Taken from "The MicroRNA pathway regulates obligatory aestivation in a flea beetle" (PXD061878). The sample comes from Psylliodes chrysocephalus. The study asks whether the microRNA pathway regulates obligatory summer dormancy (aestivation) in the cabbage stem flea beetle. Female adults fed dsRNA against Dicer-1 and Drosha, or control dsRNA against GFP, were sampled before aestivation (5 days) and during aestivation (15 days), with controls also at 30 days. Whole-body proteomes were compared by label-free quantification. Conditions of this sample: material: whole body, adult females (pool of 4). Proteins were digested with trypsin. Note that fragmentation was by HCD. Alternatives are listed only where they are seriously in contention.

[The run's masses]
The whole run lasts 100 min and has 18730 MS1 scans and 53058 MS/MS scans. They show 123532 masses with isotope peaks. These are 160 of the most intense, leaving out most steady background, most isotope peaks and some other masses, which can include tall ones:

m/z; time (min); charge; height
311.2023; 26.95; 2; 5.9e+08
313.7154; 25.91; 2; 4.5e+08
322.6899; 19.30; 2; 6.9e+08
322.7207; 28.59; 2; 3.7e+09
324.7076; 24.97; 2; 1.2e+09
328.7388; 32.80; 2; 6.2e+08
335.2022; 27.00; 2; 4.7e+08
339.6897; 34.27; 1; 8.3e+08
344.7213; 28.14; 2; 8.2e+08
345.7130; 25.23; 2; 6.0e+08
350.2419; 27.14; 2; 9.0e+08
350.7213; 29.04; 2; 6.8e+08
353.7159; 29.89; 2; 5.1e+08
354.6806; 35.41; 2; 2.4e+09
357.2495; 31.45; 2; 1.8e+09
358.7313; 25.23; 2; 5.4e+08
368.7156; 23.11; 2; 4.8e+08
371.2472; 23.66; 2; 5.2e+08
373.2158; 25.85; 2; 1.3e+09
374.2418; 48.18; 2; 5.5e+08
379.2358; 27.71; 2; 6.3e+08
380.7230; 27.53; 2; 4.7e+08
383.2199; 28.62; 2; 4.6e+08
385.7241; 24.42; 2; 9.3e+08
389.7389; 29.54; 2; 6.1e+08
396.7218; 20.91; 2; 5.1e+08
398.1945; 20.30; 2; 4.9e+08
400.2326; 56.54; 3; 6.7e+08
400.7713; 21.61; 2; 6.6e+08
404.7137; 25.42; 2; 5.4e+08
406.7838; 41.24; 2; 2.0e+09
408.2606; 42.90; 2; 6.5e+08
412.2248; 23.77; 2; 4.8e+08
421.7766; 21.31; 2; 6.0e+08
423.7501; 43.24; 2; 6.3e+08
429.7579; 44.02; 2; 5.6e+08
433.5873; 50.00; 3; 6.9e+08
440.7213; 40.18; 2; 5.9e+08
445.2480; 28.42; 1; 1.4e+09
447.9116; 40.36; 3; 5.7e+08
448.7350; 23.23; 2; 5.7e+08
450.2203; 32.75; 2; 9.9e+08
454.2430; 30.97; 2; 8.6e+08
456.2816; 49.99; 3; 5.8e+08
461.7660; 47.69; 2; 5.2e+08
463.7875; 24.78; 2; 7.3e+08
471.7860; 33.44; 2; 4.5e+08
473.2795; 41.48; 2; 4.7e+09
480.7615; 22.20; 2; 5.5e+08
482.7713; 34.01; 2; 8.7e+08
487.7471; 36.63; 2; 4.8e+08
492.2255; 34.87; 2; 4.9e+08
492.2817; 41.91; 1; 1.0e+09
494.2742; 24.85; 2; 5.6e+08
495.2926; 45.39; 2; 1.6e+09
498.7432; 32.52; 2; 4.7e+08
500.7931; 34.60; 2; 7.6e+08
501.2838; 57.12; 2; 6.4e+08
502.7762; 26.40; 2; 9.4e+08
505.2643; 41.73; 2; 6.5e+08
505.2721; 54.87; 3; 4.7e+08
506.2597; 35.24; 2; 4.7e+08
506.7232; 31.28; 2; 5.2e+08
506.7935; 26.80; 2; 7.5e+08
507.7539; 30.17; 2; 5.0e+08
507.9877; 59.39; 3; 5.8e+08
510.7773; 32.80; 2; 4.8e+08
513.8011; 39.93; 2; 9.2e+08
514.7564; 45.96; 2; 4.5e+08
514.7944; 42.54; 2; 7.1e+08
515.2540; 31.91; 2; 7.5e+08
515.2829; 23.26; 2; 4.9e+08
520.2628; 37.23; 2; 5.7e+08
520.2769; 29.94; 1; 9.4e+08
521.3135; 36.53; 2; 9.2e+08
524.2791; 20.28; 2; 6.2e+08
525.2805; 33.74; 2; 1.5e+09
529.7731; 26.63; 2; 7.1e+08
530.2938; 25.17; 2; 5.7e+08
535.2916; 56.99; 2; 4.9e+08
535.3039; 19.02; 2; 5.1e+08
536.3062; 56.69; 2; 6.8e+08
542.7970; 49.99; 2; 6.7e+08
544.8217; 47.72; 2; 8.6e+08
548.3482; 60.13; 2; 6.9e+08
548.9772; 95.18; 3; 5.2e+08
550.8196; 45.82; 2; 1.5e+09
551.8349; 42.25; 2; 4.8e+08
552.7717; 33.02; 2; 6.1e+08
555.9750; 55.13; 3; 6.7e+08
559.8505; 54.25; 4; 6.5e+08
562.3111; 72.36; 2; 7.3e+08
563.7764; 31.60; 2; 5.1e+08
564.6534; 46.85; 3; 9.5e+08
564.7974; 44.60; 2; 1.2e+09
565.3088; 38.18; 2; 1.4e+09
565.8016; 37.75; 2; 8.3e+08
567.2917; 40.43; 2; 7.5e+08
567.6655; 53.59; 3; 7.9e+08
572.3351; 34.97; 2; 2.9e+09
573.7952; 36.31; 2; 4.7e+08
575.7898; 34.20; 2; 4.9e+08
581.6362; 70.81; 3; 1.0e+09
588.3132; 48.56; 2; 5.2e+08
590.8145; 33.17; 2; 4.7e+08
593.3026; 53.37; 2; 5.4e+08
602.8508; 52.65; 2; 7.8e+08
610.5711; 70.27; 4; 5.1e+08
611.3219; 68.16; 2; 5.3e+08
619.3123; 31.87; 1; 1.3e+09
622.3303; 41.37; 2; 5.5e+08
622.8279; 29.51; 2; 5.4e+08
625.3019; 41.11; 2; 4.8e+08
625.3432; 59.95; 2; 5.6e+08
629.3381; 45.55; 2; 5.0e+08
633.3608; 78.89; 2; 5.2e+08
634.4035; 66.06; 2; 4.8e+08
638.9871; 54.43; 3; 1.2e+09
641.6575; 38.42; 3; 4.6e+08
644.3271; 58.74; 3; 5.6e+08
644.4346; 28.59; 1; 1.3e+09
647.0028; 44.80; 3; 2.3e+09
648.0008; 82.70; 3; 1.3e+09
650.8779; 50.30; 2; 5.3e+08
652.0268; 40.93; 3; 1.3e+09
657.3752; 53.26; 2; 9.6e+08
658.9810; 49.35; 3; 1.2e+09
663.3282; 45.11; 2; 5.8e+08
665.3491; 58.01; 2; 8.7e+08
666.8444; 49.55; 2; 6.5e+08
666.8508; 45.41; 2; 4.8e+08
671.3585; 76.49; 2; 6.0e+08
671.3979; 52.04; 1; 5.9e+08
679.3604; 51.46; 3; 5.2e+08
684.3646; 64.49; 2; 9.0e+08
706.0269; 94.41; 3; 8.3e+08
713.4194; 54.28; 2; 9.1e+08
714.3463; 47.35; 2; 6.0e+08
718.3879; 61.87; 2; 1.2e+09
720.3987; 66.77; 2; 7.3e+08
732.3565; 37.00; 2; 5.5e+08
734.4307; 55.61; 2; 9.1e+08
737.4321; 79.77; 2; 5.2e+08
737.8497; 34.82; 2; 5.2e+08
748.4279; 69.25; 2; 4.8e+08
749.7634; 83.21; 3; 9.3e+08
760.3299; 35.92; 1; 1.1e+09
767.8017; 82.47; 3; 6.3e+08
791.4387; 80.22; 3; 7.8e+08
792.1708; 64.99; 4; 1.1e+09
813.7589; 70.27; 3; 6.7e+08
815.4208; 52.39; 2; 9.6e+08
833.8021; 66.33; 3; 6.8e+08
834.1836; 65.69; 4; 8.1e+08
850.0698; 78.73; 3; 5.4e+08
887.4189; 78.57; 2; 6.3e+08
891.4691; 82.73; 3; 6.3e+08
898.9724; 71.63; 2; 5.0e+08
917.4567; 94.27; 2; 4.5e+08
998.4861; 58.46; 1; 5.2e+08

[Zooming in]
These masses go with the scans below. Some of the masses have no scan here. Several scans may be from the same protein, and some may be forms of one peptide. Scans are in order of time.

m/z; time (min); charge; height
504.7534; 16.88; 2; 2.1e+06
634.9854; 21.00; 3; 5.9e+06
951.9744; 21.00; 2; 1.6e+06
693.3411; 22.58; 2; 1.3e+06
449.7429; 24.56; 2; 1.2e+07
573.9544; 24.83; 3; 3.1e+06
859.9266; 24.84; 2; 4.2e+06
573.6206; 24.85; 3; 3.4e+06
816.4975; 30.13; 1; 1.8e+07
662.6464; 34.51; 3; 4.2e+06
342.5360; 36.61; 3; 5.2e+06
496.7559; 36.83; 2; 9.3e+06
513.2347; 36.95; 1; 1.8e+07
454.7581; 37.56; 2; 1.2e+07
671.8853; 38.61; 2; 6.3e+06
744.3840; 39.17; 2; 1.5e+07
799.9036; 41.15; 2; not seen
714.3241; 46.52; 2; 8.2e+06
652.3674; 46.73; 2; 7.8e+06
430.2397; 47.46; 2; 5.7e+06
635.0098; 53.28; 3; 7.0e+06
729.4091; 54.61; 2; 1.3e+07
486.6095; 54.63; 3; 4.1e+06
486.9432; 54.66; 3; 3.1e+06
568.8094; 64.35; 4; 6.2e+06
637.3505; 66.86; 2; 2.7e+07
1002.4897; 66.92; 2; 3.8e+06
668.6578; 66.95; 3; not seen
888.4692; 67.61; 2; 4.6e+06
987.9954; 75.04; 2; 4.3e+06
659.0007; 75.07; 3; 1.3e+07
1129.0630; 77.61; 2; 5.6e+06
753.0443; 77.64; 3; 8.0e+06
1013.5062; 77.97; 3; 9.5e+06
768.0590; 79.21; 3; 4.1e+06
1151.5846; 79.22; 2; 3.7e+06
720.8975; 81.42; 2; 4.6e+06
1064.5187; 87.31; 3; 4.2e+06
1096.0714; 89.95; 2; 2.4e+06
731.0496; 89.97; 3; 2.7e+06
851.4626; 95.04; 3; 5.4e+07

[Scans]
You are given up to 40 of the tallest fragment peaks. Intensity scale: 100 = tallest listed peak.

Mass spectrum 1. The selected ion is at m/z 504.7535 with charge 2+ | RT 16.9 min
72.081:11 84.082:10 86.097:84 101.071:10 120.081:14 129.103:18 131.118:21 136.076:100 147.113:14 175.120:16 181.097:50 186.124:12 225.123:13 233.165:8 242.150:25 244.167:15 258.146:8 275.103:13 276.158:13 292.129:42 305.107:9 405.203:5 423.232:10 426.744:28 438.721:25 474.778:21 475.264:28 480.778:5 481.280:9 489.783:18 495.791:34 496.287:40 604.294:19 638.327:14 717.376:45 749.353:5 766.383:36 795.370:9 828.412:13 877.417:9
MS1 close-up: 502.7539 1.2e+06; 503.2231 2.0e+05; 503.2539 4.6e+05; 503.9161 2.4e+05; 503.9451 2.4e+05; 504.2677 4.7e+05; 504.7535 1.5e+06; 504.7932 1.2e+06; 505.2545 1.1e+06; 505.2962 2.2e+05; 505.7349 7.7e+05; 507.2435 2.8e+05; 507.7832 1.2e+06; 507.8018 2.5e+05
Match: YQLAQEEK (confidence 99%)
What each peak is: imm Y = 136.076, imm L/I = 86.097, y6 = 717.376, b2 = 292.129, int. QL = 242.150, y5 = 604.294, y1-H2O = 129.103, y1 = 147.113, b2-NH3 = 275.103, y2 = 276.158, y7-NH3 = 828.412, imm Q = 101.071, imm K-NH3 = 84.082, y2-H2O = 258.146, y3 = 405.203

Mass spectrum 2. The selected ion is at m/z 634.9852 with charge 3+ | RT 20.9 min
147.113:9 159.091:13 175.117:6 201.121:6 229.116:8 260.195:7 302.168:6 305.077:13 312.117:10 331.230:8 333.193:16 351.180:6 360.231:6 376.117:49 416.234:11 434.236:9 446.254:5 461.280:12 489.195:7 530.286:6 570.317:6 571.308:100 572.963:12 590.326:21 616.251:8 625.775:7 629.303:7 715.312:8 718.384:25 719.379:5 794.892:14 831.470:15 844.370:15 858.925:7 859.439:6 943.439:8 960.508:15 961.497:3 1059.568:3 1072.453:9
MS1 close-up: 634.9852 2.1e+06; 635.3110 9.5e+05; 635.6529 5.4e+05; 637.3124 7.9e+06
Match: GEKGDEVEVELQETGKR (confidence 99%)
What each peak is: y6 = 718.384, y5 = 590.326, b8 = 844.370, y8 = 960.508, y7 = 831.470, y14^2 = 794.892, y15^3 = 572.963, y4 = 461.280, y7^2 = 416.234, b10 = 1072.453, b7 = 715.312, b6 = 616.251, b9 = 943.439, y15^2 = 858.925, precursor-NH3^3 = 629.303, y1 = 175.117, y3 = 360.231, y6-NH3^2 = 351.180, y9^2 = 530.286, y9 = 1059.568

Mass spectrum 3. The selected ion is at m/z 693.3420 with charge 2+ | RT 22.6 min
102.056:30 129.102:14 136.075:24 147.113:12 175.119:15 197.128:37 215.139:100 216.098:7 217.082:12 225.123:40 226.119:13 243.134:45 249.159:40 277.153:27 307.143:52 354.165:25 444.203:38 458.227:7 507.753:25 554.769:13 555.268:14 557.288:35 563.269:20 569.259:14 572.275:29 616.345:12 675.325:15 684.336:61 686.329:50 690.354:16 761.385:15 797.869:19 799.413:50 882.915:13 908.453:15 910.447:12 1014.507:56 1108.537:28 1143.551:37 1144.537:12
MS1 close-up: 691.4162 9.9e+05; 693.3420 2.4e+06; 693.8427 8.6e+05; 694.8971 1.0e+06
Match: ELESQIELHC(+57.02)K (confidence 99%)
What each peak is: a2 = 215.139, precursor-H2O^2 = 684.336, y8 = 1014.507, y2 = 307.143, y5 = 686.329, y6 = 799.413, b2 = 243.134, b2-H2O = 225.123, y3 = 444.203, y9 = 1143.551, y4 = 557.288, a1 = 102.056, y9^2 = 572.275, b3-H2O = 354.165, y8^2 = 507.753, y9-H2O^2 = 563.269, y1-H2O = 129.102, b5-H2O = 569.259, y1 = 147.113, int. ES = 217.082, y7-NH3 = 910.447, int. LESQ = 458.227, int. SQ = 216.098
Looks chimeric with: YLAEFATGNDRK (2+), giving b2 = 277.153, y6 = 690.354, y7 = 761.385, y8 = 908.453, y10 = 1108.537

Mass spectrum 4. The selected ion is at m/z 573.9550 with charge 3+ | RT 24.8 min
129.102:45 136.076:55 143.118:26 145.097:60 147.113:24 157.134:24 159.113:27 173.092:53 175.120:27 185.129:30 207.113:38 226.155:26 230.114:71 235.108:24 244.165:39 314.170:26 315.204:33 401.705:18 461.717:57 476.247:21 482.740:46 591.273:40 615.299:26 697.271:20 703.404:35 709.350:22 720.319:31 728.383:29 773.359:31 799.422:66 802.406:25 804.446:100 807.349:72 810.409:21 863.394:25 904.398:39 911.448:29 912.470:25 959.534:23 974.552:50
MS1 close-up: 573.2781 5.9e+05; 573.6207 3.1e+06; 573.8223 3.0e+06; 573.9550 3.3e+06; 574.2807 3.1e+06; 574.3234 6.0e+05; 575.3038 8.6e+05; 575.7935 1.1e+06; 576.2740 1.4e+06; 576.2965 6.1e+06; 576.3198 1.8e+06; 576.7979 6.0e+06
Match: KLEEDLALSEDSNQK selected as M+1 (confidence 99%)
What each peak is: y7 = 807.349, y4-NH3^2 = 230.114, b7 = 799.422, y1-H2O = 129.102, y5 = 591.273, y6 = 720.319, b6 = 728.383, b5 = 615.299, y1 = 147.113, y4 = 476.247

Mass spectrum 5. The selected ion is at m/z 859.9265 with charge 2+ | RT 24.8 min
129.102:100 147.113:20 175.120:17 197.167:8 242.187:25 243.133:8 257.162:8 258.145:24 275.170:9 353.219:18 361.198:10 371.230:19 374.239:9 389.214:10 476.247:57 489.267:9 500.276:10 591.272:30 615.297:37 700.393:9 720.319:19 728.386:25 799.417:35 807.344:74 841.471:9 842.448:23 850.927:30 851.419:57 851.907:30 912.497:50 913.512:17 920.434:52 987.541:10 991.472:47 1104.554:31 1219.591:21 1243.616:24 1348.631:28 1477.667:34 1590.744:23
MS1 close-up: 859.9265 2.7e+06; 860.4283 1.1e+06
Match: KLEEDLALSEDSNQK (confidence 99%)
What each peak is: y1-H2O = 129.102, y7 = 807.344, precursor-NH3^2 = 851.419, y4 = 476.247, y8 = 920.434, b8 = 912.497, y9 = 991.472, b5 = 615.297, b7 = 799.417, y13 = 1477.667, y10 = 1104.554, precursor-H2O^2 = 850.927, y5 = 591.272, y12 = 1348.631, b6 = 728.386, b2 = 242.187, b11 = 1243.616, y2-NH3 = 258.145, y14 = 1590.744, y11 = 1219.591, y1 = 147.113, y6 = 720.319, b3 = 371.230, b3-H2O = 353.219, b4 = 500.276, y3 = 389.214, y2 = 275.170, a6 = 700.393, y2-H2O = 257.162, int. LE = 243.133

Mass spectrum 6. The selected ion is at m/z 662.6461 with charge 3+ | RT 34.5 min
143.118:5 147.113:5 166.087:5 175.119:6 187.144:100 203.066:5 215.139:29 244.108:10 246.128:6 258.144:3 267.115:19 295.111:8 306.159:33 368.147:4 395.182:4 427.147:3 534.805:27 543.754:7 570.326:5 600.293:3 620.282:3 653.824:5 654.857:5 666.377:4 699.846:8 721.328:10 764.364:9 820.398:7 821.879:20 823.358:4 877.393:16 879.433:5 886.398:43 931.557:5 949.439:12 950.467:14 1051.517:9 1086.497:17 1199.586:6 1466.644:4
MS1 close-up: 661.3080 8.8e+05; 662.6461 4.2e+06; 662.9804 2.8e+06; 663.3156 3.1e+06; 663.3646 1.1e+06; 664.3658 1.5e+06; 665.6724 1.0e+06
Match: TLEDEAQLHEVTQADMR (confidence 99%)
What each peak is: a2 = 187.144, y15^2 = 886.398, y2 = 306.159, b2 = 215.139, y14^2 = 821.879, y9 = 1086.497, y15-H2O^2 = 877.393, y8 = 949.439, y6 = 721.328, y13^2 = 764.364, y12^2 = 699.846, y9^2 = 543.754, y7 = 820.398, y10 = 1199.586, y1 = 175.119, y10^2 = 600.293, y5 = 620.282

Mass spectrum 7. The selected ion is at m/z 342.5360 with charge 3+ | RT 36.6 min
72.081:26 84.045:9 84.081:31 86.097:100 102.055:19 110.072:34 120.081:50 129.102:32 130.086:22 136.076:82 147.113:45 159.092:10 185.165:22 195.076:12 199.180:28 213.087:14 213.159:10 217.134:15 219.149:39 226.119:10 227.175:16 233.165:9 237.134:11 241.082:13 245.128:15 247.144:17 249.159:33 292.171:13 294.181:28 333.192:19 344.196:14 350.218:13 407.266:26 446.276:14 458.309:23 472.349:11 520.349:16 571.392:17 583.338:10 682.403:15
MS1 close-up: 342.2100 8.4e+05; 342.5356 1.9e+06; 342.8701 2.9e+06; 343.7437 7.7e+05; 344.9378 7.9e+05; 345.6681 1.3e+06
Match: PFVVHIWK (confidence 99%)
What each peak is: imm L/I = 86.097, imm F = 120.081, y1 = 147.113, int. FV-CO = 219.149, imm H = 110.072, y1-H2O = 129.102, imm K-NH3 = 84.081, imm V = 72.081, y1-NH3 = 130.086, y2 = 333.192, int. FV = 247.144, b2 = 245.128, a2 = 217.134, y5 = 682.403, b3 = 344.196, y3 = 446.276, int. VHI = 350.218, y4^2 = 292.171, int. VH = 237.134, y4 = 583.338, imm W = 159.092

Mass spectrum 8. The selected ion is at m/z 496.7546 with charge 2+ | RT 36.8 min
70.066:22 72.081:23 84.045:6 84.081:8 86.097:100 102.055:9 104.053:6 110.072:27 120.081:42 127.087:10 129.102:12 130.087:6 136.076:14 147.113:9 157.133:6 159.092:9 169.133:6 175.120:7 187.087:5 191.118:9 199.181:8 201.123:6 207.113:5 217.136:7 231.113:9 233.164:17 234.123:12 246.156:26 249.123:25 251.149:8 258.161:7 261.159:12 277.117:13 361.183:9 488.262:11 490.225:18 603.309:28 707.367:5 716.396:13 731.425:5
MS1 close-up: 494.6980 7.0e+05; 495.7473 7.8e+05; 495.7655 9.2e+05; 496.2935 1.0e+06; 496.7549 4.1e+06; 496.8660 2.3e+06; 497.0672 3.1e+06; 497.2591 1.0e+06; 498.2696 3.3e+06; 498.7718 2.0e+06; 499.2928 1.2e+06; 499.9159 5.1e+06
Match: EFILEDAR (confidence 99%)
What each peak is: imm L/I = 86.097, imm F = 120.081, y5 = 603.309, y2 = 246.156, a2 = 249.123, y4 = 490.225, int. FI-CO = 233.164, b2 = 277.117, y6 = 716.396, int. FI = 261.159, y3 = 361.183, a1 = 102.055, y1 = 175.120, imm E-H2O = 84.045

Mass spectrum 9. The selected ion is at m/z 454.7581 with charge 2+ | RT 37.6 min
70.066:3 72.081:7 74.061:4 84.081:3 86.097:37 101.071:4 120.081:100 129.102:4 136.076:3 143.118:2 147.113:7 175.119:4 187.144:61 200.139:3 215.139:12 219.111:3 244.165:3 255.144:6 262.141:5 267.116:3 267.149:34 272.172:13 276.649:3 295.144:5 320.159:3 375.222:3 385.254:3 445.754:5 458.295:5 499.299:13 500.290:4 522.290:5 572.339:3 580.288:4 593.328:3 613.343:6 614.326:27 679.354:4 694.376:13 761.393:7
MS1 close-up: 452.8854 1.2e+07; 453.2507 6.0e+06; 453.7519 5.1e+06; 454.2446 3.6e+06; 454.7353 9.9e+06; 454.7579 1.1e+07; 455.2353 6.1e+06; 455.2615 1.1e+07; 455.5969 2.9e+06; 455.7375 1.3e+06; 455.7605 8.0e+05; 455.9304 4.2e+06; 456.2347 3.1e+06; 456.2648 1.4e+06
Match: KQKNFDK selected as M+1 (confidence 25%)
What each peak is: imm F = 120.081, b4 = 499.299, b6 = 761.393, y1 = 147.113, y2 = 262.141, imm Q = 101.071, y1-H2O = 129.102, b3 = 385.254, imm K-NH3 = 84.081

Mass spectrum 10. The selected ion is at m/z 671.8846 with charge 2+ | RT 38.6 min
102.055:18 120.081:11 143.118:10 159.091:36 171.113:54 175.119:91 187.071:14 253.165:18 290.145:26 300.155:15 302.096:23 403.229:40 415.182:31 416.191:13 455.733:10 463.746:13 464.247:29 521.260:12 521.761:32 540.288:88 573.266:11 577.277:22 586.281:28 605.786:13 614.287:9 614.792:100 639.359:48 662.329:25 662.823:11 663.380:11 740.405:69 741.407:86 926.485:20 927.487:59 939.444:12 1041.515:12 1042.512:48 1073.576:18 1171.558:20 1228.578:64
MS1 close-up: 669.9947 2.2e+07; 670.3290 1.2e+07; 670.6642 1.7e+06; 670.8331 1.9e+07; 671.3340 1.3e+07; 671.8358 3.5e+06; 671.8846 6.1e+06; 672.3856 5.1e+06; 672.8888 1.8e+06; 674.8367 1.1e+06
Match: LRLEVNMQALR (confidence 60%)
What each peak is: y1 = 175.119, b2-NH3 = 253.165, y9 = 1073.576, imm E = 102.055, precursor-NH3^2 = 663.380

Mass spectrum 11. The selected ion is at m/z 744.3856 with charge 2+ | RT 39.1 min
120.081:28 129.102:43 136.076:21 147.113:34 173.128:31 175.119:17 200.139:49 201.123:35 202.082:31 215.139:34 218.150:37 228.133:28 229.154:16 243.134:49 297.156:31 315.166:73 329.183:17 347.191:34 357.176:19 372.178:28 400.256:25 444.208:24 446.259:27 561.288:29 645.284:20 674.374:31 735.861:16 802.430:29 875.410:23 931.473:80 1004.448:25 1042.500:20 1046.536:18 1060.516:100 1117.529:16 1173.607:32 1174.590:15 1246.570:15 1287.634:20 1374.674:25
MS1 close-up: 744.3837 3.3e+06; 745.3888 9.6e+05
Match: ISNLEEQLDVEAK (confidence 99%)
What each peak is: y9 = 1060.516, y8 = 931.473, b3 = 315.166, y2-H2O = 200.139, int. LE = 243.134, y1-H2O = 129.102, y2 = 218.150, b2 = 201.123, y3 = 347.191, int. LE-CO = 215.139, y1 = 147.113, y10 = 1173.607, a2 = 173.128, int. SN = 202.082, y6 = 674.374, b3-H2O = 297.156, y5 = 561.288, y7 = 802.430, int. NL = 228.133, int. LEE = 372.178, y4 = 446.259, y12 = 1374.674, int. SNLE = 444.208, b9 = 1042.500, y11 = 1287.634, int. NLE = 357.176, y3-H2O = 329.183

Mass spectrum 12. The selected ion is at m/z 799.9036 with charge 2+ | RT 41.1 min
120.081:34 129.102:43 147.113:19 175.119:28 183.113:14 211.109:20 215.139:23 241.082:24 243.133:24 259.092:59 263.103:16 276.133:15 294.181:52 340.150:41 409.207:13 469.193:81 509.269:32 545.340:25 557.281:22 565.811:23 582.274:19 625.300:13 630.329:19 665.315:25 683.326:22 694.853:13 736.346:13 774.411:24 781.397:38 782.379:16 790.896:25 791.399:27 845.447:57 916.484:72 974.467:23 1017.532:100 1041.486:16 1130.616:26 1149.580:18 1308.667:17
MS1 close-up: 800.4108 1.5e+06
Match: (-17.03)-QVEELTAANDKLER (confidence 99%)
What each peak is: y9 = 1017.532, b4 = 469.193, y8 = 916.484, int. EE = 259.092, y7 = 845.447, b3 = 340.150, y9^2 = 509.269, y1 = 175.119, precursor-NH3^2 = 791.399, y10 = 1130.616, b6-H2O = 665.315, precursor-H2O^2 = 790.896, y4 = 545.340, int. EL = 243.133, y6 = 774.411, int. EE-H2O = 241.082, int. LT = 215.139, y10^2 = 565.811, b6 = 683.326, b2 = 211.109, b5 = 582.274, y11^2 = 630.329, a2 = 183.113, b7-H2O = 736.346, y12^2 = 694.853

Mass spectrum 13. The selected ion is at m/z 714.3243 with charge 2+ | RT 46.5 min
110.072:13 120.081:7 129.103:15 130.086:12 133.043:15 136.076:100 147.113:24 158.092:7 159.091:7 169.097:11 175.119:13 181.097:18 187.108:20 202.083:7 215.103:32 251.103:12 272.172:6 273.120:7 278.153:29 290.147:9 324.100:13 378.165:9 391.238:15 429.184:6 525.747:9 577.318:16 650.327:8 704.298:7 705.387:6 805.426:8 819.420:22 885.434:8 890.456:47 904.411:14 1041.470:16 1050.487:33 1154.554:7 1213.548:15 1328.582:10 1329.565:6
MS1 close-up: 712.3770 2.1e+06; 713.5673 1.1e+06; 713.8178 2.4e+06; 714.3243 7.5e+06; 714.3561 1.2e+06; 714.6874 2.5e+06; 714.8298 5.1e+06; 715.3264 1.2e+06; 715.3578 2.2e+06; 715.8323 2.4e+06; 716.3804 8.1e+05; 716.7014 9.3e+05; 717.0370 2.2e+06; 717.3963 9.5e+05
Match: VDYC(+57.02)ANQWLMK (confidence 99%)
What each peak is: imm Y = 136.076, y7 = 890.456, y8 = 1050.487, b2 = 215.103, y2 = 278.153, y1 = 147.113, y6 = 819.420, a2 = 187.108, y4 = 577.318, y1-H2O = 129.103, y3 = 391.238, y9 = 1213.548, imm C(cam) = 133.043, int. YC(+57.02) = 324.100, y1-NH3 = 130.086, y10 = 1328.582, y8^2 = 525.747, b3 = 378.165, imm W = 159.091
Looks chimeric with: VSNAC(+57.02)GTIALIHSIANNDDR (3+), giving y1 = 175.119, y2 = 290.147, y6 = 704.298, y8 = 904.411, y9 = 1041.470, y10 = 1154.554

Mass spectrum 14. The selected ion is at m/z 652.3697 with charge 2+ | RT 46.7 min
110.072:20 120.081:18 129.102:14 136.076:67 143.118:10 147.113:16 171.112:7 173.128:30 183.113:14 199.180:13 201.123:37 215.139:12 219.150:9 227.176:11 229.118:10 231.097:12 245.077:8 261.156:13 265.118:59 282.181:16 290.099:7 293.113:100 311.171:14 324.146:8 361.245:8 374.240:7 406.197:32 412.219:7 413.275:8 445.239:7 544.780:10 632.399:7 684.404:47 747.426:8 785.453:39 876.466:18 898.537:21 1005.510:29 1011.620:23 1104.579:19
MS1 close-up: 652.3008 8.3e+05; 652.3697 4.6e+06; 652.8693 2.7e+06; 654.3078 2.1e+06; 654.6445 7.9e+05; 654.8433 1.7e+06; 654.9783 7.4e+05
Match: YELLTPNVINK (confidence 99%)
What each peak is: b2 = 293.113, imm Y = 136.076, a2 = 265.118, y6 = 684.404, y7 = 785.453, b3 = 406.197, y9 = 1011.620, y8 = 898.537, y1 = 147.113, y1-H2O = 129.102, int. PNV = 311.171, int. LL-CO = 199.180, y2 = 261.156, int. LT = 215.139, int. LL = 227.176, int. TPNV = 412.219, y3 = 374.240
Looks chimeric with: VTVEEDGTITIK (2+), giving b2 = 201.123, y3 = 361.245, y6 = 632.399, y7 = 747.426, y8 = 876.466, y9 = 1005.510, y10 = 1104.579

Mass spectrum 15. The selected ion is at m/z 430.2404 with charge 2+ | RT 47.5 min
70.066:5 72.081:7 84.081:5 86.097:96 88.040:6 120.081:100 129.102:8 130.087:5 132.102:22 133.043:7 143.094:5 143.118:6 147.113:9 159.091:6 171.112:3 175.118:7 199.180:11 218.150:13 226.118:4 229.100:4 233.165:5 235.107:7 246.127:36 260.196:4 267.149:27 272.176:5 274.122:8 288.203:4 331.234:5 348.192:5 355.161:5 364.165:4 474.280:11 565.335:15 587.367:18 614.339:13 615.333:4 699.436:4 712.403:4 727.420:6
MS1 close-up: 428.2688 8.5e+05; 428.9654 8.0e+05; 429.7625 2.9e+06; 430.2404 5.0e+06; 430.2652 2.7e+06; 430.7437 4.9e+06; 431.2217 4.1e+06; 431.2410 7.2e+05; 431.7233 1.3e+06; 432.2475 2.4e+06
Match: FFSFIAK (confidence 99%)
What each peak is: imm F = 120.081, imm L/I = 86.097, a2 = 267.149, y5 = 565.335, y2 = 218.150, y1 = 147.113, y1-H2O = 129.102, int. FS = 235.107, y6-NH3^2 = 348.192, imm K-NH3 = 84.081, y1-NH3 = 130.087, y3 = 331.234, y6 = 712.403, b3-H2O = 364.165

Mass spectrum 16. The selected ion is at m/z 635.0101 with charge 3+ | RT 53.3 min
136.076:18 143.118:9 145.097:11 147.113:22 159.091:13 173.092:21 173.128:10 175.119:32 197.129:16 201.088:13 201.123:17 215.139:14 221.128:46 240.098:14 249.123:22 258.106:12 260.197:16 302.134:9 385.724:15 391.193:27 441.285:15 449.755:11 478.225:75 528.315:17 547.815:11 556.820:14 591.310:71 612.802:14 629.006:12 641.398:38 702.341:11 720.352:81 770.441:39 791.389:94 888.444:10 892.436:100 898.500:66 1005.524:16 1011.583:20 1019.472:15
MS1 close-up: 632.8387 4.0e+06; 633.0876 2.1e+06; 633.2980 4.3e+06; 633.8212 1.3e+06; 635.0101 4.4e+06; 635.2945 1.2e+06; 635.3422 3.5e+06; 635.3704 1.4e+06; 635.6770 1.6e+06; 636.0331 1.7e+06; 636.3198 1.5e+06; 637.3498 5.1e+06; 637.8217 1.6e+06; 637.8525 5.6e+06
Match: KAQLSIEQLTAELSSER (confidence 99%)
What each peak is: y8 = 892.436, y7 = 791.389, y6 = 720.352, y4 = 478.225, y5 = 591.310, b8 = 898.500, b7 = 770.441, b6 = 641.398, y1 = 175.119, y3 = 391.193, int. TA = 173.092, b9 = 1011.583, int. LS = 201.123, b5 = 528.315, y9 = 1005.524, int. LT-H2O = 197.129, b4 = 441.285, b7^2 = 385.724, b10^2 = 556.820, int. LT = 215.139, int. EQ-H2O = 240.098, int. AE = 201.088, int. EQ = 258.106, precursor-H2O^3 = 629.006, b10-H2O^2 = 547.815, y6-H2O = 702.341, int. TA-CO = 145.097, b8^2 = 449.755, int. LS-CO = 173.128, int. TAE = 302.134

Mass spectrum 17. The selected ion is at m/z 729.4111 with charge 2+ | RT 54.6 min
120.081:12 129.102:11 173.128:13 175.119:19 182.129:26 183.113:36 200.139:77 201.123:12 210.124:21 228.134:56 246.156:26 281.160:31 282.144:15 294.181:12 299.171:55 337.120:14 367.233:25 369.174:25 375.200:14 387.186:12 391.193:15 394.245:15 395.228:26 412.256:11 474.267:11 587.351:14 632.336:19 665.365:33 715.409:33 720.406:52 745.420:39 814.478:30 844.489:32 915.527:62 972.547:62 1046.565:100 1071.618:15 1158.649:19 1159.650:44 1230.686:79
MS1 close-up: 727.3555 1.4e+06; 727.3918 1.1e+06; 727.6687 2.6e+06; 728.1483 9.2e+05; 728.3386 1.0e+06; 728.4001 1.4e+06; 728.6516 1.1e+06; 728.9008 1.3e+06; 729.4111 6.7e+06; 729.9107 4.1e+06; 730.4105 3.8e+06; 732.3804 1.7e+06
Match: QVAIMTVQLVEAR (confidence 99%)
What each peak is: y9 = 1046.565, y11 = 1230.686, a2 = 200.139, y8 = 915.527, b2 = 228.134, b3 = 299.171, precursor-H2O^2 = 720.406, y10 = 1159.650, int. TV-H2O = 183.113, y6 = 715.409, b3-H2O = 281.160, y7 = 814.478, b4-NH3 = 395.228, y2 = 246.156, b2-H2O = 210.124, y1 = 175.119, b3-NH3 = 282.144, b4-H2O = 394.245, y3 = 375.200, y5 = 587.351, int. TV-CO = 173.128, int. TV = 201.123, b4 = 412.256, y4 = 474.267

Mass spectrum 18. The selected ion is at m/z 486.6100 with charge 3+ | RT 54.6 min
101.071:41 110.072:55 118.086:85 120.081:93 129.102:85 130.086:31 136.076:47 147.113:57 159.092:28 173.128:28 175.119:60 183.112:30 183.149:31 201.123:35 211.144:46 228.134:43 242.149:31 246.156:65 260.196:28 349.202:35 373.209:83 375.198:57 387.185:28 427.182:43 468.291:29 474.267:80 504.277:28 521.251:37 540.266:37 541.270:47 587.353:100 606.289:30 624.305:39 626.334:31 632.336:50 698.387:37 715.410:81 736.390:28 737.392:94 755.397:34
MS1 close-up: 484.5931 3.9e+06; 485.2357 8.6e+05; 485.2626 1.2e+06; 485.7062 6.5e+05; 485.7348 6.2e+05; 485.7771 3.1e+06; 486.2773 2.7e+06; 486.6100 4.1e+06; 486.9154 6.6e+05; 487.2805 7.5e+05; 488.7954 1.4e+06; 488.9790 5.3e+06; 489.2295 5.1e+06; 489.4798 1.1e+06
Same neutral mass as scan 17, in a different charge state and at about the same time. Shared peaks include that scan's b2, y1, y2, y3, y4, y5 and y6.
Match: QVAIMTVQLVEAR (confidence 99%)
What each peak is: y5 = 587.353, y6 = 715.410, y4 = 474.267, y2 = 246.156, y1 = 175.119, y3 = 375.198, b2 = 228.134, a1 = 101.071, y6-NH3 = 698.387, y6-H2O^2 = 349.202, b6-H2O = 626.334

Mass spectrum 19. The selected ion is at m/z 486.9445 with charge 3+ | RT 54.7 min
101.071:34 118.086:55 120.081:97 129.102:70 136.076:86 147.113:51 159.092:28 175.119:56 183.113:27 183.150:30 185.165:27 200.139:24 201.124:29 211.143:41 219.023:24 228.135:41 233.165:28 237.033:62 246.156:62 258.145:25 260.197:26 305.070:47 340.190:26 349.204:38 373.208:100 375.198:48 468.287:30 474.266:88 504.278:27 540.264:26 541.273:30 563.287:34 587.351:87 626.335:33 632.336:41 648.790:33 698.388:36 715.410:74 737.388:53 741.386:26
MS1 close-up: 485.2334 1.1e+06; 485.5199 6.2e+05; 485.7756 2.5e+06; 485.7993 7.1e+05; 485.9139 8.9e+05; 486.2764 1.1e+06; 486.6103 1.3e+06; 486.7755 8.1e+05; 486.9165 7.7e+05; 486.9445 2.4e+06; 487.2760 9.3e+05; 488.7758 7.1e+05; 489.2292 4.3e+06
Match: QVAIMTVQLVEAR selected as M+1 (confidence 99%)
What each peak is: y4 = 474.266, y5 = 587.351, y6 = 715.410, y2 = 246.156, y1 = 175.119, y3 = 375.198, b2 = 228.135, y6-H2O^2 = 349.204, y6-NH3 = 698.388, a1 = 101.071, b6-H2O = 626.335, a2 = 200.139

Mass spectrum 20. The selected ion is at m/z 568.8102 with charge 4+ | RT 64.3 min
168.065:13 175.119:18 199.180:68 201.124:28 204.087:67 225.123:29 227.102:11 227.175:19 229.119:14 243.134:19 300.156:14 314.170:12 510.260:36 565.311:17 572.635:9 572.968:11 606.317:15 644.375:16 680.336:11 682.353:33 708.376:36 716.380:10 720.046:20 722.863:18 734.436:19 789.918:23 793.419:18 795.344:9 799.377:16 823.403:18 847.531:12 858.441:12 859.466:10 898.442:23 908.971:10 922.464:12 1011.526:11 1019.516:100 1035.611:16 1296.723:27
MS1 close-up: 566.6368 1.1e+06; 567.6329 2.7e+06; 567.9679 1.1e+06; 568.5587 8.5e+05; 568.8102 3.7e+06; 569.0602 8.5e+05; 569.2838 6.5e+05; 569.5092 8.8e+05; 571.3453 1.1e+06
Match: LLDITHFANVKPELDNYLR selected as M+1 (confidence 99%)
What each peak is: y8 = 1019.516, a2 = 199.180, y8^2 = 510.260, y17^3 = 682.353, int. EL-H2O = 225.123, int. LD-CO = 201.124, y13^2 = 789.918, y18^3 = 720.046, int. EL = 243.134, b2 = 227.175, y1 = 175.119, y6 = 793.419, y4 = 565.311, y15^3 = 606.317, int. LD = 229.119, y7 = 922.464, y14^2 = 858.441, int. PE = 227.102, y5 = 680.336, y14^3 isotope = 572.968, y15^2 = 908.971, y12^2 = 716.380, y14^3 = 572.635

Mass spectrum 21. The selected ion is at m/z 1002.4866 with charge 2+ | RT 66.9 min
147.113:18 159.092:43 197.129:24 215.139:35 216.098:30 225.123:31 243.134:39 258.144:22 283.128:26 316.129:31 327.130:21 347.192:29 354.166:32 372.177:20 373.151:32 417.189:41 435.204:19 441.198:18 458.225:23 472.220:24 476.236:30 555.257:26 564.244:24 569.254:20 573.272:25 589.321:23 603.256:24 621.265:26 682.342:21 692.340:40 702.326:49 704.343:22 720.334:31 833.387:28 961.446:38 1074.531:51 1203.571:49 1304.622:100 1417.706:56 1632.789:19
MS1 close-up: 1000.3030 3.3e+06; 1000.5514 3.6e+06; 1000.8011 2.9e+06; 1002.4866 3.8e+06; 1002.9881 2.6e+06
Match: ELESQLTELQEDLEAEK (confidence 99%)
What each peak is: y11 = 1304.622, y12 = 1417.706, y9 = 1074.531, y10 = 1203.571, b2 = 243.134, y8 = 961.446, a2 = 215.139, b3-H2O = 354.166, b2-H2O = 225.123, y4 = 476.236, int. SQ = 216.098, y3 = 347.192, y7 = 833.387, y8-H2O^2 = 472.220, y4-H2O = 458.225, y5 = 589.321, y6 = 704.343, y2-H2O = 258.144, b6-H2O = 682.342, b3 = 372.177, b5-H2O = 569.254, y14 = 1632.789, b4-H2O = 441.198, y1 = 147.113

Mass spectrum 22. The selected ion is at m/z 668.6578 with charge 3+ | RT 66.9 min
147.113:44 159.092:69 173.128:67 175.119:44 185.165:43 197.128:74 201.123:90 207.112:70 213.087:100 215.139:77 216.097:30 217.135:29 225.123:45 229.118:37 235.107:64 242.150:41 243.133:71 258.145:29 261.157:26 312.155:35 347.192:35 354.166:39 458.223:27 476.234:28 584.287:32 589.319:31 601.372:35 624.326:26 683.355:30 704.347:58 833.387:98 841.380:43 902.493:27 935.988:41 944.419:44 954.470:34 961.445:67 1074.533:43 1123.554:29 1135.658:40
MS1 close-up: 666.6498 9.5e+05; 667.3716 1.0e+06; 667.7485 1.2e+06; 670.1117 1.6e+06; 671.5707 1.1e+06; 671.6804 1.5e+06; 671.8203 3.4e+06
The same neutral mass as scan 21, at another charge and at about the same time. Recurring here: that scan's y1, y3, y4, y5, y6, y7, y8 and y9.
Match: ELESQLTELQEDLEAEK (confidence 99%)
What each peak is: y7 = 833.387, a2 = 215.139, b2 = 243.133, y8 = 961.445, y6 = 704.347, b2-H2O = 225.123, y1 = 147.113, y8-NH3 = 944.419, y9 = 1074.533, b3-H2O = 354.166, y3 = 347.192, y5 = 589.319, y2-H2O = 258.145, y4 = 476.234, y4-H2O = 458.223

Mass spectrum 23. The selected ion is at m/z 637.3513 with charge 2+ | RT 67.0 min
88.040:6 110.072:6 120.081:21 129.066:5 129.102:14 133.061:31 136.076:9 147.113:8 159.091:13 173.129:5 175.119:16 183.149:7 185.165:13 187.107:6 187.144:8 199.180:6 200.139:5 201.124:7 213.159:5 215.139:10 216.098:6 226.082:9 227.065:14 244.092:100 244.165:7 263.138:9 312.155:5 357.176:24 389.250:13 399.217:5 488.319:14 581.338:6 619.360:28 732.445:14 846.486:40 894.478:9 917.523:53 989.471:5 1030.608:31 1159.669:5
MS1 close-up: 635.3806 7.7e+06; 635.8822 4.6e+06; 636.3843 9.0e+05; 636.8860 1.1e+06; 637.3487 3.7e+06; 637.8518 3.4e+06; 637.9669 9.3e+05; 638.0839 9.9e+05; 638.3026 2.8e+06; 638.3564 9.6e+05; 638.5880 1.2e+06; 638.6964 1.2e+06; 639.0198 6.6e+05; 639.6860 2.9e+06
Match: DQLANLMVTLR (confidence 99%)
What each peak is: b2 = 244.092, y8 = 917.523, y7 = 846.486, y9 = 1030.608, y5 = 619.360, b3 = 357.176, y1 = 175.119, y6 = 732.445, y4 = 488.319, b2-NH3 = 227.065, y3 = 389.250, int. TL = 215.139, b2-H2O = 226.082, int. TL-CO = 187.144, int. VT = 201.124, a1 = 88.040, a2 = 216.098, int. VT-CO = 173.129

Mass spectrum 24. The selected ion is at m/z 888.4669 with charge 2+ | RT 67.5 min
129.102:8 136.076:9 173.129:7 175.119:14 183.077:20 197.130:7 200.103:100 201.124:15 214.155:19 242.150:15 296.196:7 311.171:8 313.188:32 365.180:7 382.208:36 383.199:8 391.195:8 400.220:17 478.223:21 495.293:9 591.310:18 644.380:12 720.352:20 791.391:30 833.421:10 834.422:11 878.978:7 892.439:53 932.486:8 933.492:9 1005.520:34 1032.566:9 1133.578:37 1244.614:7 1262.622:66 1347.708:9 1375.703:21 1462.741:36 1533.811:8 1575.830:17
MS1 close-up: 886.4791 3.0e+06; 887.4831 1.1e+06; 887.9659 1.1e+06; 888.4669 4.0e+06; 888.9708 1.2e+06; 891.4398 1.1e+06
Match: AQLSIEQLTAELSSER selected as M+1 (confidence 99%)
What each peak is: b2 = 200.103, y11 = 1262.622, y8 = 892.439, y10 = 1133.578, y13 = 1462.741, b4-H2O = 382.208, y9 = 1005.520, b3 = 313.188, y7 = 791.391, y12 = 1375.703, y4 = 478.223, b2-NH3 = 183.077, y6 = 720.352, int. QL-CO = 214.155, y5 = 591.310, y14 = 1575.830, b4 = 400.220, int. QL = 242.150, int. LS = 201.124, y1 = 175.119, b5-H2O = 495.293, y3 = 391.195, y11-H2O = 1244.614, int. LS-CO = 173.129

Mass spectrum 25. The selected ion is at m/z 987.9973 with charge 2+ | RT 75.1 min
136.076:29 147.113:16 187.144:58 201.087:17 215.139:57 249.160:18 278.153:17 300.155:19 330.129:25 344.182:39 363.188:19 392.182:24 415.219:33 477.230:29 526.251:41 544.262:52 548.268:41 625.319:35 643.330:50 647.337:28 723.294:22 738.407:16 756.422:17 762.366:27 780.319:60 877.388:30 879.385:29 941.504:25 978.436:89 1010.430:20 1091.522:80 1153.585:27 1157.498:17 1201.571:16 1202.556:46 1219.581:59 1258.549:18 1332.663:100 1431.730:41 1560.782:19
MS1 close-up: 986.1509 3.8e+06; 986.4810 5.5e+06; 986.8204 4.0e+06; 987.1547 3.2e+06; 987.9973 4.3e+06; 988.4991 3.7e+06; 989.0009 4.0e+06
Match: TLEAEVLQLTDDVANSEK (confidence 99%)
What each peak is: y12 = 1332.663, y9 = 978.436, y10 = 1091.522, y11 = 1219.581, a2 = 187.144, b2 = 215.139, b5 = 544.262, b6 = 643.330, y11-NH3 = 1202.556, y13 = 1431.730, y5 = 548.268, b5-H2O = 526.251, b3 = 344.182, b6-H2O = 625.319, b4 = 415.219, y8 = 877.388, y4 = 477.230, y6 = 647.337, y7 = 762.366, int. EAE = 330.129, y14 = 1560.782, int. AEV = 300.155, y3 = 363.188, b7 = 756.422, int. EA = 201.087, y1 = 147.113, b7-H2O = 738.407, y11-H2O = 1201.571

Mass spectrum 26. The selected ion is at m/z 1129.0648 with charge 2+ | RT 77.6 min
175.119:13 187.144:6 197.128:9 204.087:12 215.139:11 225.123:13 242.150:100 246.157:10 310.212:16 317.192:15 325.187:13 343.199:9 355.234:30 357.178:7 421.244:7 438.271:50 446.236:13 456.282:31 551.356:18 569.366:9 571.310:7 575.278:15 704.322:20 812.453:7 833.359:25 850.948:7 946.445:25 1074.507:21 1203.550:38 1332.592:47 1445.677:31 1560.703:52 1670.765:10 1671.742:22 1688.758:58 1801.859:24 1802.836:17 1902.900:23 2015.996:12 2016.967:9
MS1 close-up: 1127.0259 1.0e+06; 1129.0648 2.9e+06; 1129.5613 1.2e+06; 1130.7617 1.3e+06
Match: LQLTIQDLEEQLEEEEAAR (confidence 99%)
What each peak is: b2 = 242.150, y14 = 1688.758, y13 = 1560.703, b4-H2O = 438.271, y11 = 1332.592, y10 = 1203.550, b4 = 456.282, y12 = 1445.677, b3 = 355.234, y7 = 833.359, y8 = 946.445, y15 = 1801.859, y16 = 1902.900, y14-NH3 = 1671.742, y9 = 1074.507, y6 = 704.322, b5-H2O = 551.356, y5 = 575.278, y3 = 317.192, b2-NH3 = 225.123, y1 = 175.119, int. QLT-H2O = 325.187, y4 = 446.236, int. LT = 215.139, y2 = 246.157, y14-H2O = 1670.765, int. LT-H2O = 197.128, int. QLT = 343.199, b5 = 569.366, int. IQD = 357.178, b7 = 812.453, int. LT-CO = 187.144

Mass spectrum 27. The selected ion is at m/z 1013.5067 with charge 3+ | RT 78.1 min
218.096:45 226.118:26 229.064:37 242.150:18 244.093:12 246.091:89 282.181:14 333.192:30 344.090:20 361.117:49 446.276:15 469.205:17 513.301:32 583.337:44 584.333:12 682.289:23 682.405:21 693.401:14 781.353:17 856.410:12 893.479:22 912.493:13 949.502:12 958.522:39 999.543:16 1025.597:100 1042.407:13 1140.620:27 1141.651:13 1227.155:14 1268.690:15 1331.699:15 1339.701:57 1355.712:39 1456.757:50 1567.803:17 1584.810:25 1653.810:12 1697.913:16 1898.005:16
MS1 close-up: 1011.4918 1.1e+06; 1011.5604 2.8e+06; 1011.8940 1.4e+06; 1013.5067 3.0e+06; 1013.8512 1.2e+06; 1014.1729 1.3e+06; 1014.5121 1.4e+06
Against scan 7, this peptide measures about 2012.91 Da heavier. Recurring here: scan 7's y2, y3, y4 and y5.
Match: NMDPQNENVVSLLQTSQDPFVVHIWK (confidence 99%)
What each peak is: y8 = 1025.597, b2 = 246.091, y23^2 = 1339.701, y12 = 1456.757, b3 = 361.117, a2 = 218.096, y4 = 583.337, y11 = 1355.712, b2-NH3 = 229.064, y8^2 = 513.301, y2 = 333.192, y9 = 1140.620, int. PQ = 226.118, y13 = 1584.810, y5 = 682.405, b3-NH3 = 344.090, int. LQ = 242.150, int. PQNE = 469.205, y13-NH3 = 1567.803, y14 = 1697.913, y16 = 1898.005, y3 = 446.276, y10 = 1268.690, y21^2 = 1227.155, y16^2 = 949.502, int. NE = 244.093

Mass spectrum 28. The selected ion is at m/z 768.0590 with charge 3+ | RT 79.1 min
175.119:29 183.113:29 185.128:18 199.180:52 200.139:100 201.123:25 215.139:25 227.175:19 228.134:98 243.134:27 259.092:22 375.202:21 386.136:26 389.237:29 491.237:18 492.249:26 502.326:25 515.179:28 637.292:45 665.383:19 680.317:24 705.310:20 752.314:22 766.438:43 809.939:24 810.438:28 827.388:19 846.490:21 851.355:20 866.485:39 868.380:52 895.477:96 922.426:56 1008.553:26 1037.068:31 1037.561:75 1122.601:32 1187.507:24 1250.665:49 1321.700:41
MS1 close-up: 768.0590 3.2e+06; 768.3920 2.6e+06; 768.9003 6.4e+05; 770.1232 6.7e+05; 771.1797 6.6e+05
Match: INFDASGYIAGANIETYLLEK (confidence 99%)
What each peak is: a2 = 200.139, b2 = 228.134, y7 = 895.477, int. LL-CO = 199.180, b8 = 868.380, y11 = 1250.665, y6 = 766.438, y12 = 1321.700, y9 = 1122.601, y3 = 389.237, int. IE = 243.134, y8 = 1008.553, y4 = 502.326, int. IE-CO = 215.139, b3 = 375.202, b7 = 705.310, b8-NH3 = 851.355, int. LL = 227.175, y5 = 665.383, int. IA = 185.128

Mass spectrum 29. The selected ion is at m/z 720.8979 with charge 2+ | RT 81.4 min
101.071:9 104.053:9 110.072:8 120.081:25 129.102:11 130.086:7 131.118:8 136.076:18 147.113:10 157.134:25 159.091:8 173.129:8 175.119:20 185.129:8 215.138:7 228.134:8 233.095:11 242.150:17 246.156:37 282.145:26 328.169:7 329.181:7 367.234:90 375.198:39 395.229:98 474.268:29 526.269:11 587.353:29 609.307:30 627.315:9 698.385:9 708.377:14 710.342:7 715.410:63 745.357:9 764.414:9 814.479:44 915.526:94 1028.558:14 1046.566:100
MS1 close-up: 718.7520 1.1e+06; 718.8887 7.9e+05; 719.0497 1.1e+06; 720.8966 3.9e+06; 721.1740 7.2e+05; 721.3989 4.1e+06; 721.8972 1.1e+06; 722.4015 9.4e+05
Relative to scan 17, this peptide measures about 17.03 Da lighter. The peaks in common include that scan's y2, y3, y4, y5, y6, y7, y8 and y9. Moved by the same mass: that scan's b3 to 282.145, b4 to 395.229.
Match: (-17.03)-QVAIMTVQLVEAR (confidence 99%)
What each peak is: y9 = 1046.566, b4 = 395.229, y8 = 915.526, a4 = 367.234, y6 = 715.410, y7 = 814.479, y3 = 375.198, y2 = 246.156, b6-H2O = 609.307, y4 = 474.268, y5 = 587.353, b3 = 282.145, int. AI-CO = 157.134, y1 = 175.119, int. QL = 242.150, b7-H2O = 708.377, y9-H2O = 1028.558, b5 = 526.269, int. MT = 233.095, imm Q = 101.071, b6 = 627.315, y6-NH3 = 698.385, imm M = 104.053, int. VQ = 228.134, int. AI = 185.129, int. TVQ = 329.181

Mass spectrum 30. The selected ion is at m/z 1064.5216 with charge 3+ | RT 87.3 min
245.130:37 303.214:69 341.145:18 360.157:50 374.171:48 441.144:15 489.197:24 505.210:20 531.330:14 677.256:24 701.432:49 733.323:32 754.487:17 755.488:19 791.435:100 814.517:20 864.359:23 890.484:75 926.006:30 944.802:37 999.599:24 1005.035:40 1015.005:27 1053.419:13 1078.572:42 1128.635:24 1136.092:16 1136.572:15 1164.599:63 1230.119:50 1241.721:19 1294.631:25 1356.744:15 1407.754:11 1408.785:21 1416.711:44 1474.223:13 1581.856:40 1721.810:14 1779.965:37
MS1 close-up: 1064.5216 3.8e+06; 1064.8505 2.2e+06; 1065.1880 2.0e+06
Match: MLDPFEMGDFGTAPTPQDIENAIGLLDKR (confidence 99%)
What each peak is: y14^2 = 791.435, y16^2 = 890.484, y2 = 303.214, y22^2 = 1164.599, b3 = 360.157, y23^2 = 1230.119, y6 = 701.432, int. PFE = 374.171, y26^2 = 1416.711, y20^2 = 1078.572, y19^2 = 1005.035, y14 = 1581.856, y16 = 1779.965, y26^3 = 944.802, b2 = 245.130, b6 = 733.323, y17^2 = 926.006, y24^2 = 1294.631, y10 = 1128.635, y9 = 999.599, int. DPFE = 489.197, int. PFEMGD = 677.256, b7 = 864.359, y7 = 814.517, int. PFEM = 505.210, y11 = 1241.721, int. PQD = 341.145, y21^2 = 1136.092, y12 = 1356.744, y4 = 531.330, y27^2 = 1474.223

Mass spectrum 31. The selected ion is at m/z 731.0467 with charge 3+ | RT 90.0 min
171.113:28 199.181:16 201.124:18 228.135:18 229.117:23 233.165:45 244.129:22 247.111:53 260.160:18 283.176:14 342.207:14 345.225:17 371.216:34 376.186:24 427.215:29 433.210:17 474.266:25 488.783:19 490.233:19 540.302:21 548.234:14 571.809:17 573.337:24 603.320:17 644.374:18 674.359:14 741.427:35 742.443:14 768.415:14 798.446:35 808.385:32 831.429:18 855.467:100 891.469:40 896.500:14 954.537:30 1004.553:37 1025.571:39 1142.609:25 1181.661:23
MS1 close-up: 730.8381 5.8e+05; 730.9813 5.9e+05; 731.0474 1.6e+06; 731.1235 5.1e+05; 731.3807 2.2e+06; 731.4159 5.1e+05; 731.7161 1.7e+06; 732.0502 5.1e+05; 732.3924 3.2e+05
Match: FIDFGLDLQPTIDLIDKPM (confidence 90%)
What each peak is: y2 = 247.111, a2 = 233.165, b7 = 808.385, int. PTID = 427.215, y10 = 1142.609, b3 = 376.186, int. PTIDL = 540.302, y4 = 490.233, y7 = 831.429, y10^2 = 571.809, y5 = 603.320, int. IDFG = 433.210

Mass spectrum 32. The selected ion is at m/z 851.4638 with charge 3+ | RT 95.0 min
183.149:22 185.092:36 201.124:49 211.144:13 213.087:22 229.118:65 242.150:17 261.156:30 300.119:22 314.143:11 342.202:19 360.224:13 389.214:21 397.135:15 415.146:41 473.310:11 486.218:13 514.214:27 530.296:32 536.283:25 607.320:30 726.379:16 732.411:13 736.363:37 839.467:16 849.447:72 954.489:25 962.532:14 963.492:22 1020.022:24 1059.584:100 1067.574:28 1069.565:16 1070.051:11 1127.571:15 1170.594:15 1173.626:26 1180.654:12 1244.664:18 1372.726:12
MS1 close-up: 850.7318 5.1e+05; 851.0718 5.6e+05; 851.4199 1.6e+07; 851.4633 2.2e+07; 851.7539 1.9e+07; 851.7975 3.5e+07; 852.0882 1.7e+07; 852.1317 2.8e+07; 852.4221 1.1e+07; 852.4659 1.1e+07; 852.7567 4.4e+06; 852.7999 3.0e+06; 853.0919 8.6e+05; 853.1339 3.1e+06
Match: DLIGGLEQQLLQANPILEAFGNAK (confidence 99%)
What each peak is: y10 = 1059.584, y8 = 849.447, b2 = 229.118, a2 = 201.124, y7 = 736.363, y10^2 = 530.296, y6 = 607.320, b10 = 1067.574, y11 = 1173.626, b9 = 954.489, y5 = 536.283, int. PI-CO = 183.149, y4 = 389.214, b3 = 342.202, y12 = 1244.664, int. QL = 242.150, y9 = 962.532, int. PI = 211.144, b11 = 1180.654, y13 = 1372.726, int. QAN = 314.143

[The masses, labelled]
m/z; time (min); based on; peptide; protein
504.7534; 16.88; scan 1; YQLAQEEK; Myosin heavy chain, non-muscle (A0A9P0CKH4)
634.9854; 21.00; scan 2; GEKGDEVEVELQETGKR; Myosin heavy chain, non-muscle (A0A9P0CKH4)
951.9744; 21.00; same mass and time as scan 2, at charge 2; GEKGDEVEVELQETGKR; Myosin heavy chain, non-muscle (A0A9P0CKH4)
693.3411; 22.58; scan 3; ELESQIELHC(+57.02)K; Myosin heavy chain, non-muscle (A0A9P0CKH4)
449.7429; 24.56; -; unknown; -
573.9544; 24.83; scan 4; KLEEDLALSEDSNQK selected as M+1; Myosin heavy chain, non-muscle (A0A9P0CKH4)
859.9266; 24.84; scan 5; KLEEDLALSEDSNQK; Myosin heavy chain, non-muscle (A0A9P0CKH4)
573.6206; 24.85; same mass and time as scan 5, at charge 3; KLEEDLALSEDSNQK; Myosin heavy chain, non-muscle (A0A9P0CKH4)
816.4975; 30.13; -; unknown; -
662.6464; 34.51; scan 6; TLEDEAQLHEVTQADMR; Myosin heavy chain, non-muscle (A0A9P0CKH4)
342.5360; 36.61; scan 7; PFVVHIWK; Myosin heavy chain, non-muscle (A0A9P0CKH4)
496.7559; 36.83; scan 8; EFILEDAR; Myosin heavy chain, non-muscle (A0A9P0CKH4)
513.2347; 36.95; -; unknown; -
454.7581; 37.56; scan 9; KQKNFDK selected as M+1 (only a guess); Myosin heavy chain, non-muscle (A0A9P0CKH4), if the peptide is right
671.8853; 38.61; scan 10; LRLEVNMQALR (uncertain); Myosin heavy chain, non-muscle (A0A9P0CKH4), if the peptide is right
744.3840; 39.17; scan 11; ISNLEEQLDVEAK; Myosin heavy chain, non-muscle (A0A9P0CKH4)
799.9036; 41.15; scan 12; (-17.03)-QVEELTAANDKLER; Myosin heavy chain, non-muscle (A0A9P0CKH4)
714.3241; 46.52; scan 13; VDYC(+57.02)ANQWLMK; Myosin heavy chain, non-muscle (A0A9P0CKH4)
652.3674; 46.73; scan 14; YELLTPNVINK; Myosin heavy chain, non-muscle (A0A9P0CKH4)
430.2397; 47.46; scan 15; FFSFIAK; PID domain-containing protein (A0A9P0CLB6)
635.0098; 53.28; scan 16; KAQLSIEQLTAELSSER; Myosin heavy chain, non-muscle (A0A9P0CKH4)
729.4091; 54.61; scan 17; QVAIMTVQLVEAR; Myosin heavy chain, non-muscle (A0A9P0CKH4)
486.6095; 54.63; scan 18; QVAIMTVQLVEAR; Myosin heavy chain, non-muscle (A0A9P0CKH4)
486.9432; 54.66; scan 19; QVAIMTVQLVEAR selected as M+1; Myosin heavy chain, non-muscle (A0A9P0CKH4)
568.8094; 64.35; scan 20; LLDITHFANVKPELDNYLR selected as M+1; PID domain-containing protein (A0A9P0CLB6)
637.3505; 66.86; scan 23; DQLANLMVTLR; Myosin heavy chain, non-muscle (A0A9P0CKH4)
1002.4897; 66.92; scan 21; ELESQLTELQEDLEAEK; Myosin heavy chain, non-muscle (A0A9P0CKH4)
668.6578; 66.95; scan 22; ELESQLTELQEDLEAEK; Myosin heavy chain, non-muscle (A0A9P0CKH4)
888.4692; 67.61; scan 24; AQLSIEQLTAELSSER selected as M+1; Myosin heavy chain, non-muscle (A0A9P0CKH4)
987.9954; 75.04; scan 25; TLEAEVLQLTDDVANSEK; Myosin heavy chain, non-muscle (A0A9P0CKH4)
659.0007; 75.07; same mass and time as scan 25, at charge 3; TLEAEVLQLTDDVANSEK; Myosin heavy chain, non-muscle (A0A9P0CKH4)
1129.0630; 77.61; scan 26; LQLTIQDLEEQLEEEEAAR; Myosin heavy chain, non-muscle (A0A9P0CKH4)
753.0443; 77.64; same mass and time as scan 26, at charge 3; LQLTIQDLEEQLEEEEAAR; Myosin heavy chain, non-muscle (A0A9P0CKH4)
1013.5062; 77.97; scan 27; NMDPQNENVVSLLQTSQDPFVVHIWK; Myosin heavy chain, non-muscle (A0A9P0CKH4)
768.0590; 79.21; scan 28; INFDASGYIAGANIETYLLEK; Myosin heavy chain, non-muscle (A0A9P0CKH4)
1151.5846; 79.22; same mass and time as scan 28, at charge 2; INFDASGYIAGANIETYLLEK; Myosin heavy chain, non-muscle (A0A9P0CKH4)
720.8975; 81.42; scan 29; (-17.03)-QVAIMTVQLVEAR; Myosin heavy chain, non-muscle (A0A9P0CKH4)
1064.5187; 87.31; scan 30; MLDPFEMGDFGTAPTPQDIENAIGLLDKR; PID domain-containing protein (A0A9P0CLB6)
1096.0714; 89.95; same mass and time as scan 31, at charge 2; FIDFGLDLQPTIDLIDKPM; Myosin heavy chain, non-muscle (A0A9P0CKH4)
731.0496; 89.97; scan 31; FIDFGLDLQPTIDLIDKPM; Myosin heavy chain, non-muscle (A0A9P0CKH4)
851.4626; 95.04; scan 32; DLIGGLEQQLLQANPILEAFGNAK; Myosin heavy chain, non-muscle (A0A9P0CKH4)

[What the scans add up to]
- Scans 1, 2, 3, 4, 5, 6, 7, 8, 11, 12, 13, 14, 16, 17, 18, 19, 21, 22, 23, 24, 25, 26, 27, 28, 29, 31 and 32: 22 peptides of Myosin heavy chain, non-muscle (PSYICH_LOCUS2261, A0A9P0CKH4). These scans cover residues 80-96, 240-263, 279-299, 329-336, 539-557, 611-647, 668-678, 737-747, 891-898, 957-975, 991-1005, 1124-1140, 1191-1207, 1374-1386, 1416-1429, 1637-1647, 1693-1710, 1770-1786 and 1832-1844 of its 1982 residues. Scans 9 and 10 may belong here too.
- Scans 15, 20 and 30: 3 peptides of PID domain-containing protein (PSYICH_LOCUS6145, A0A9P0CLB6). These scans cover residues 139-145, 222-240 and 392-420 of its 453 residues.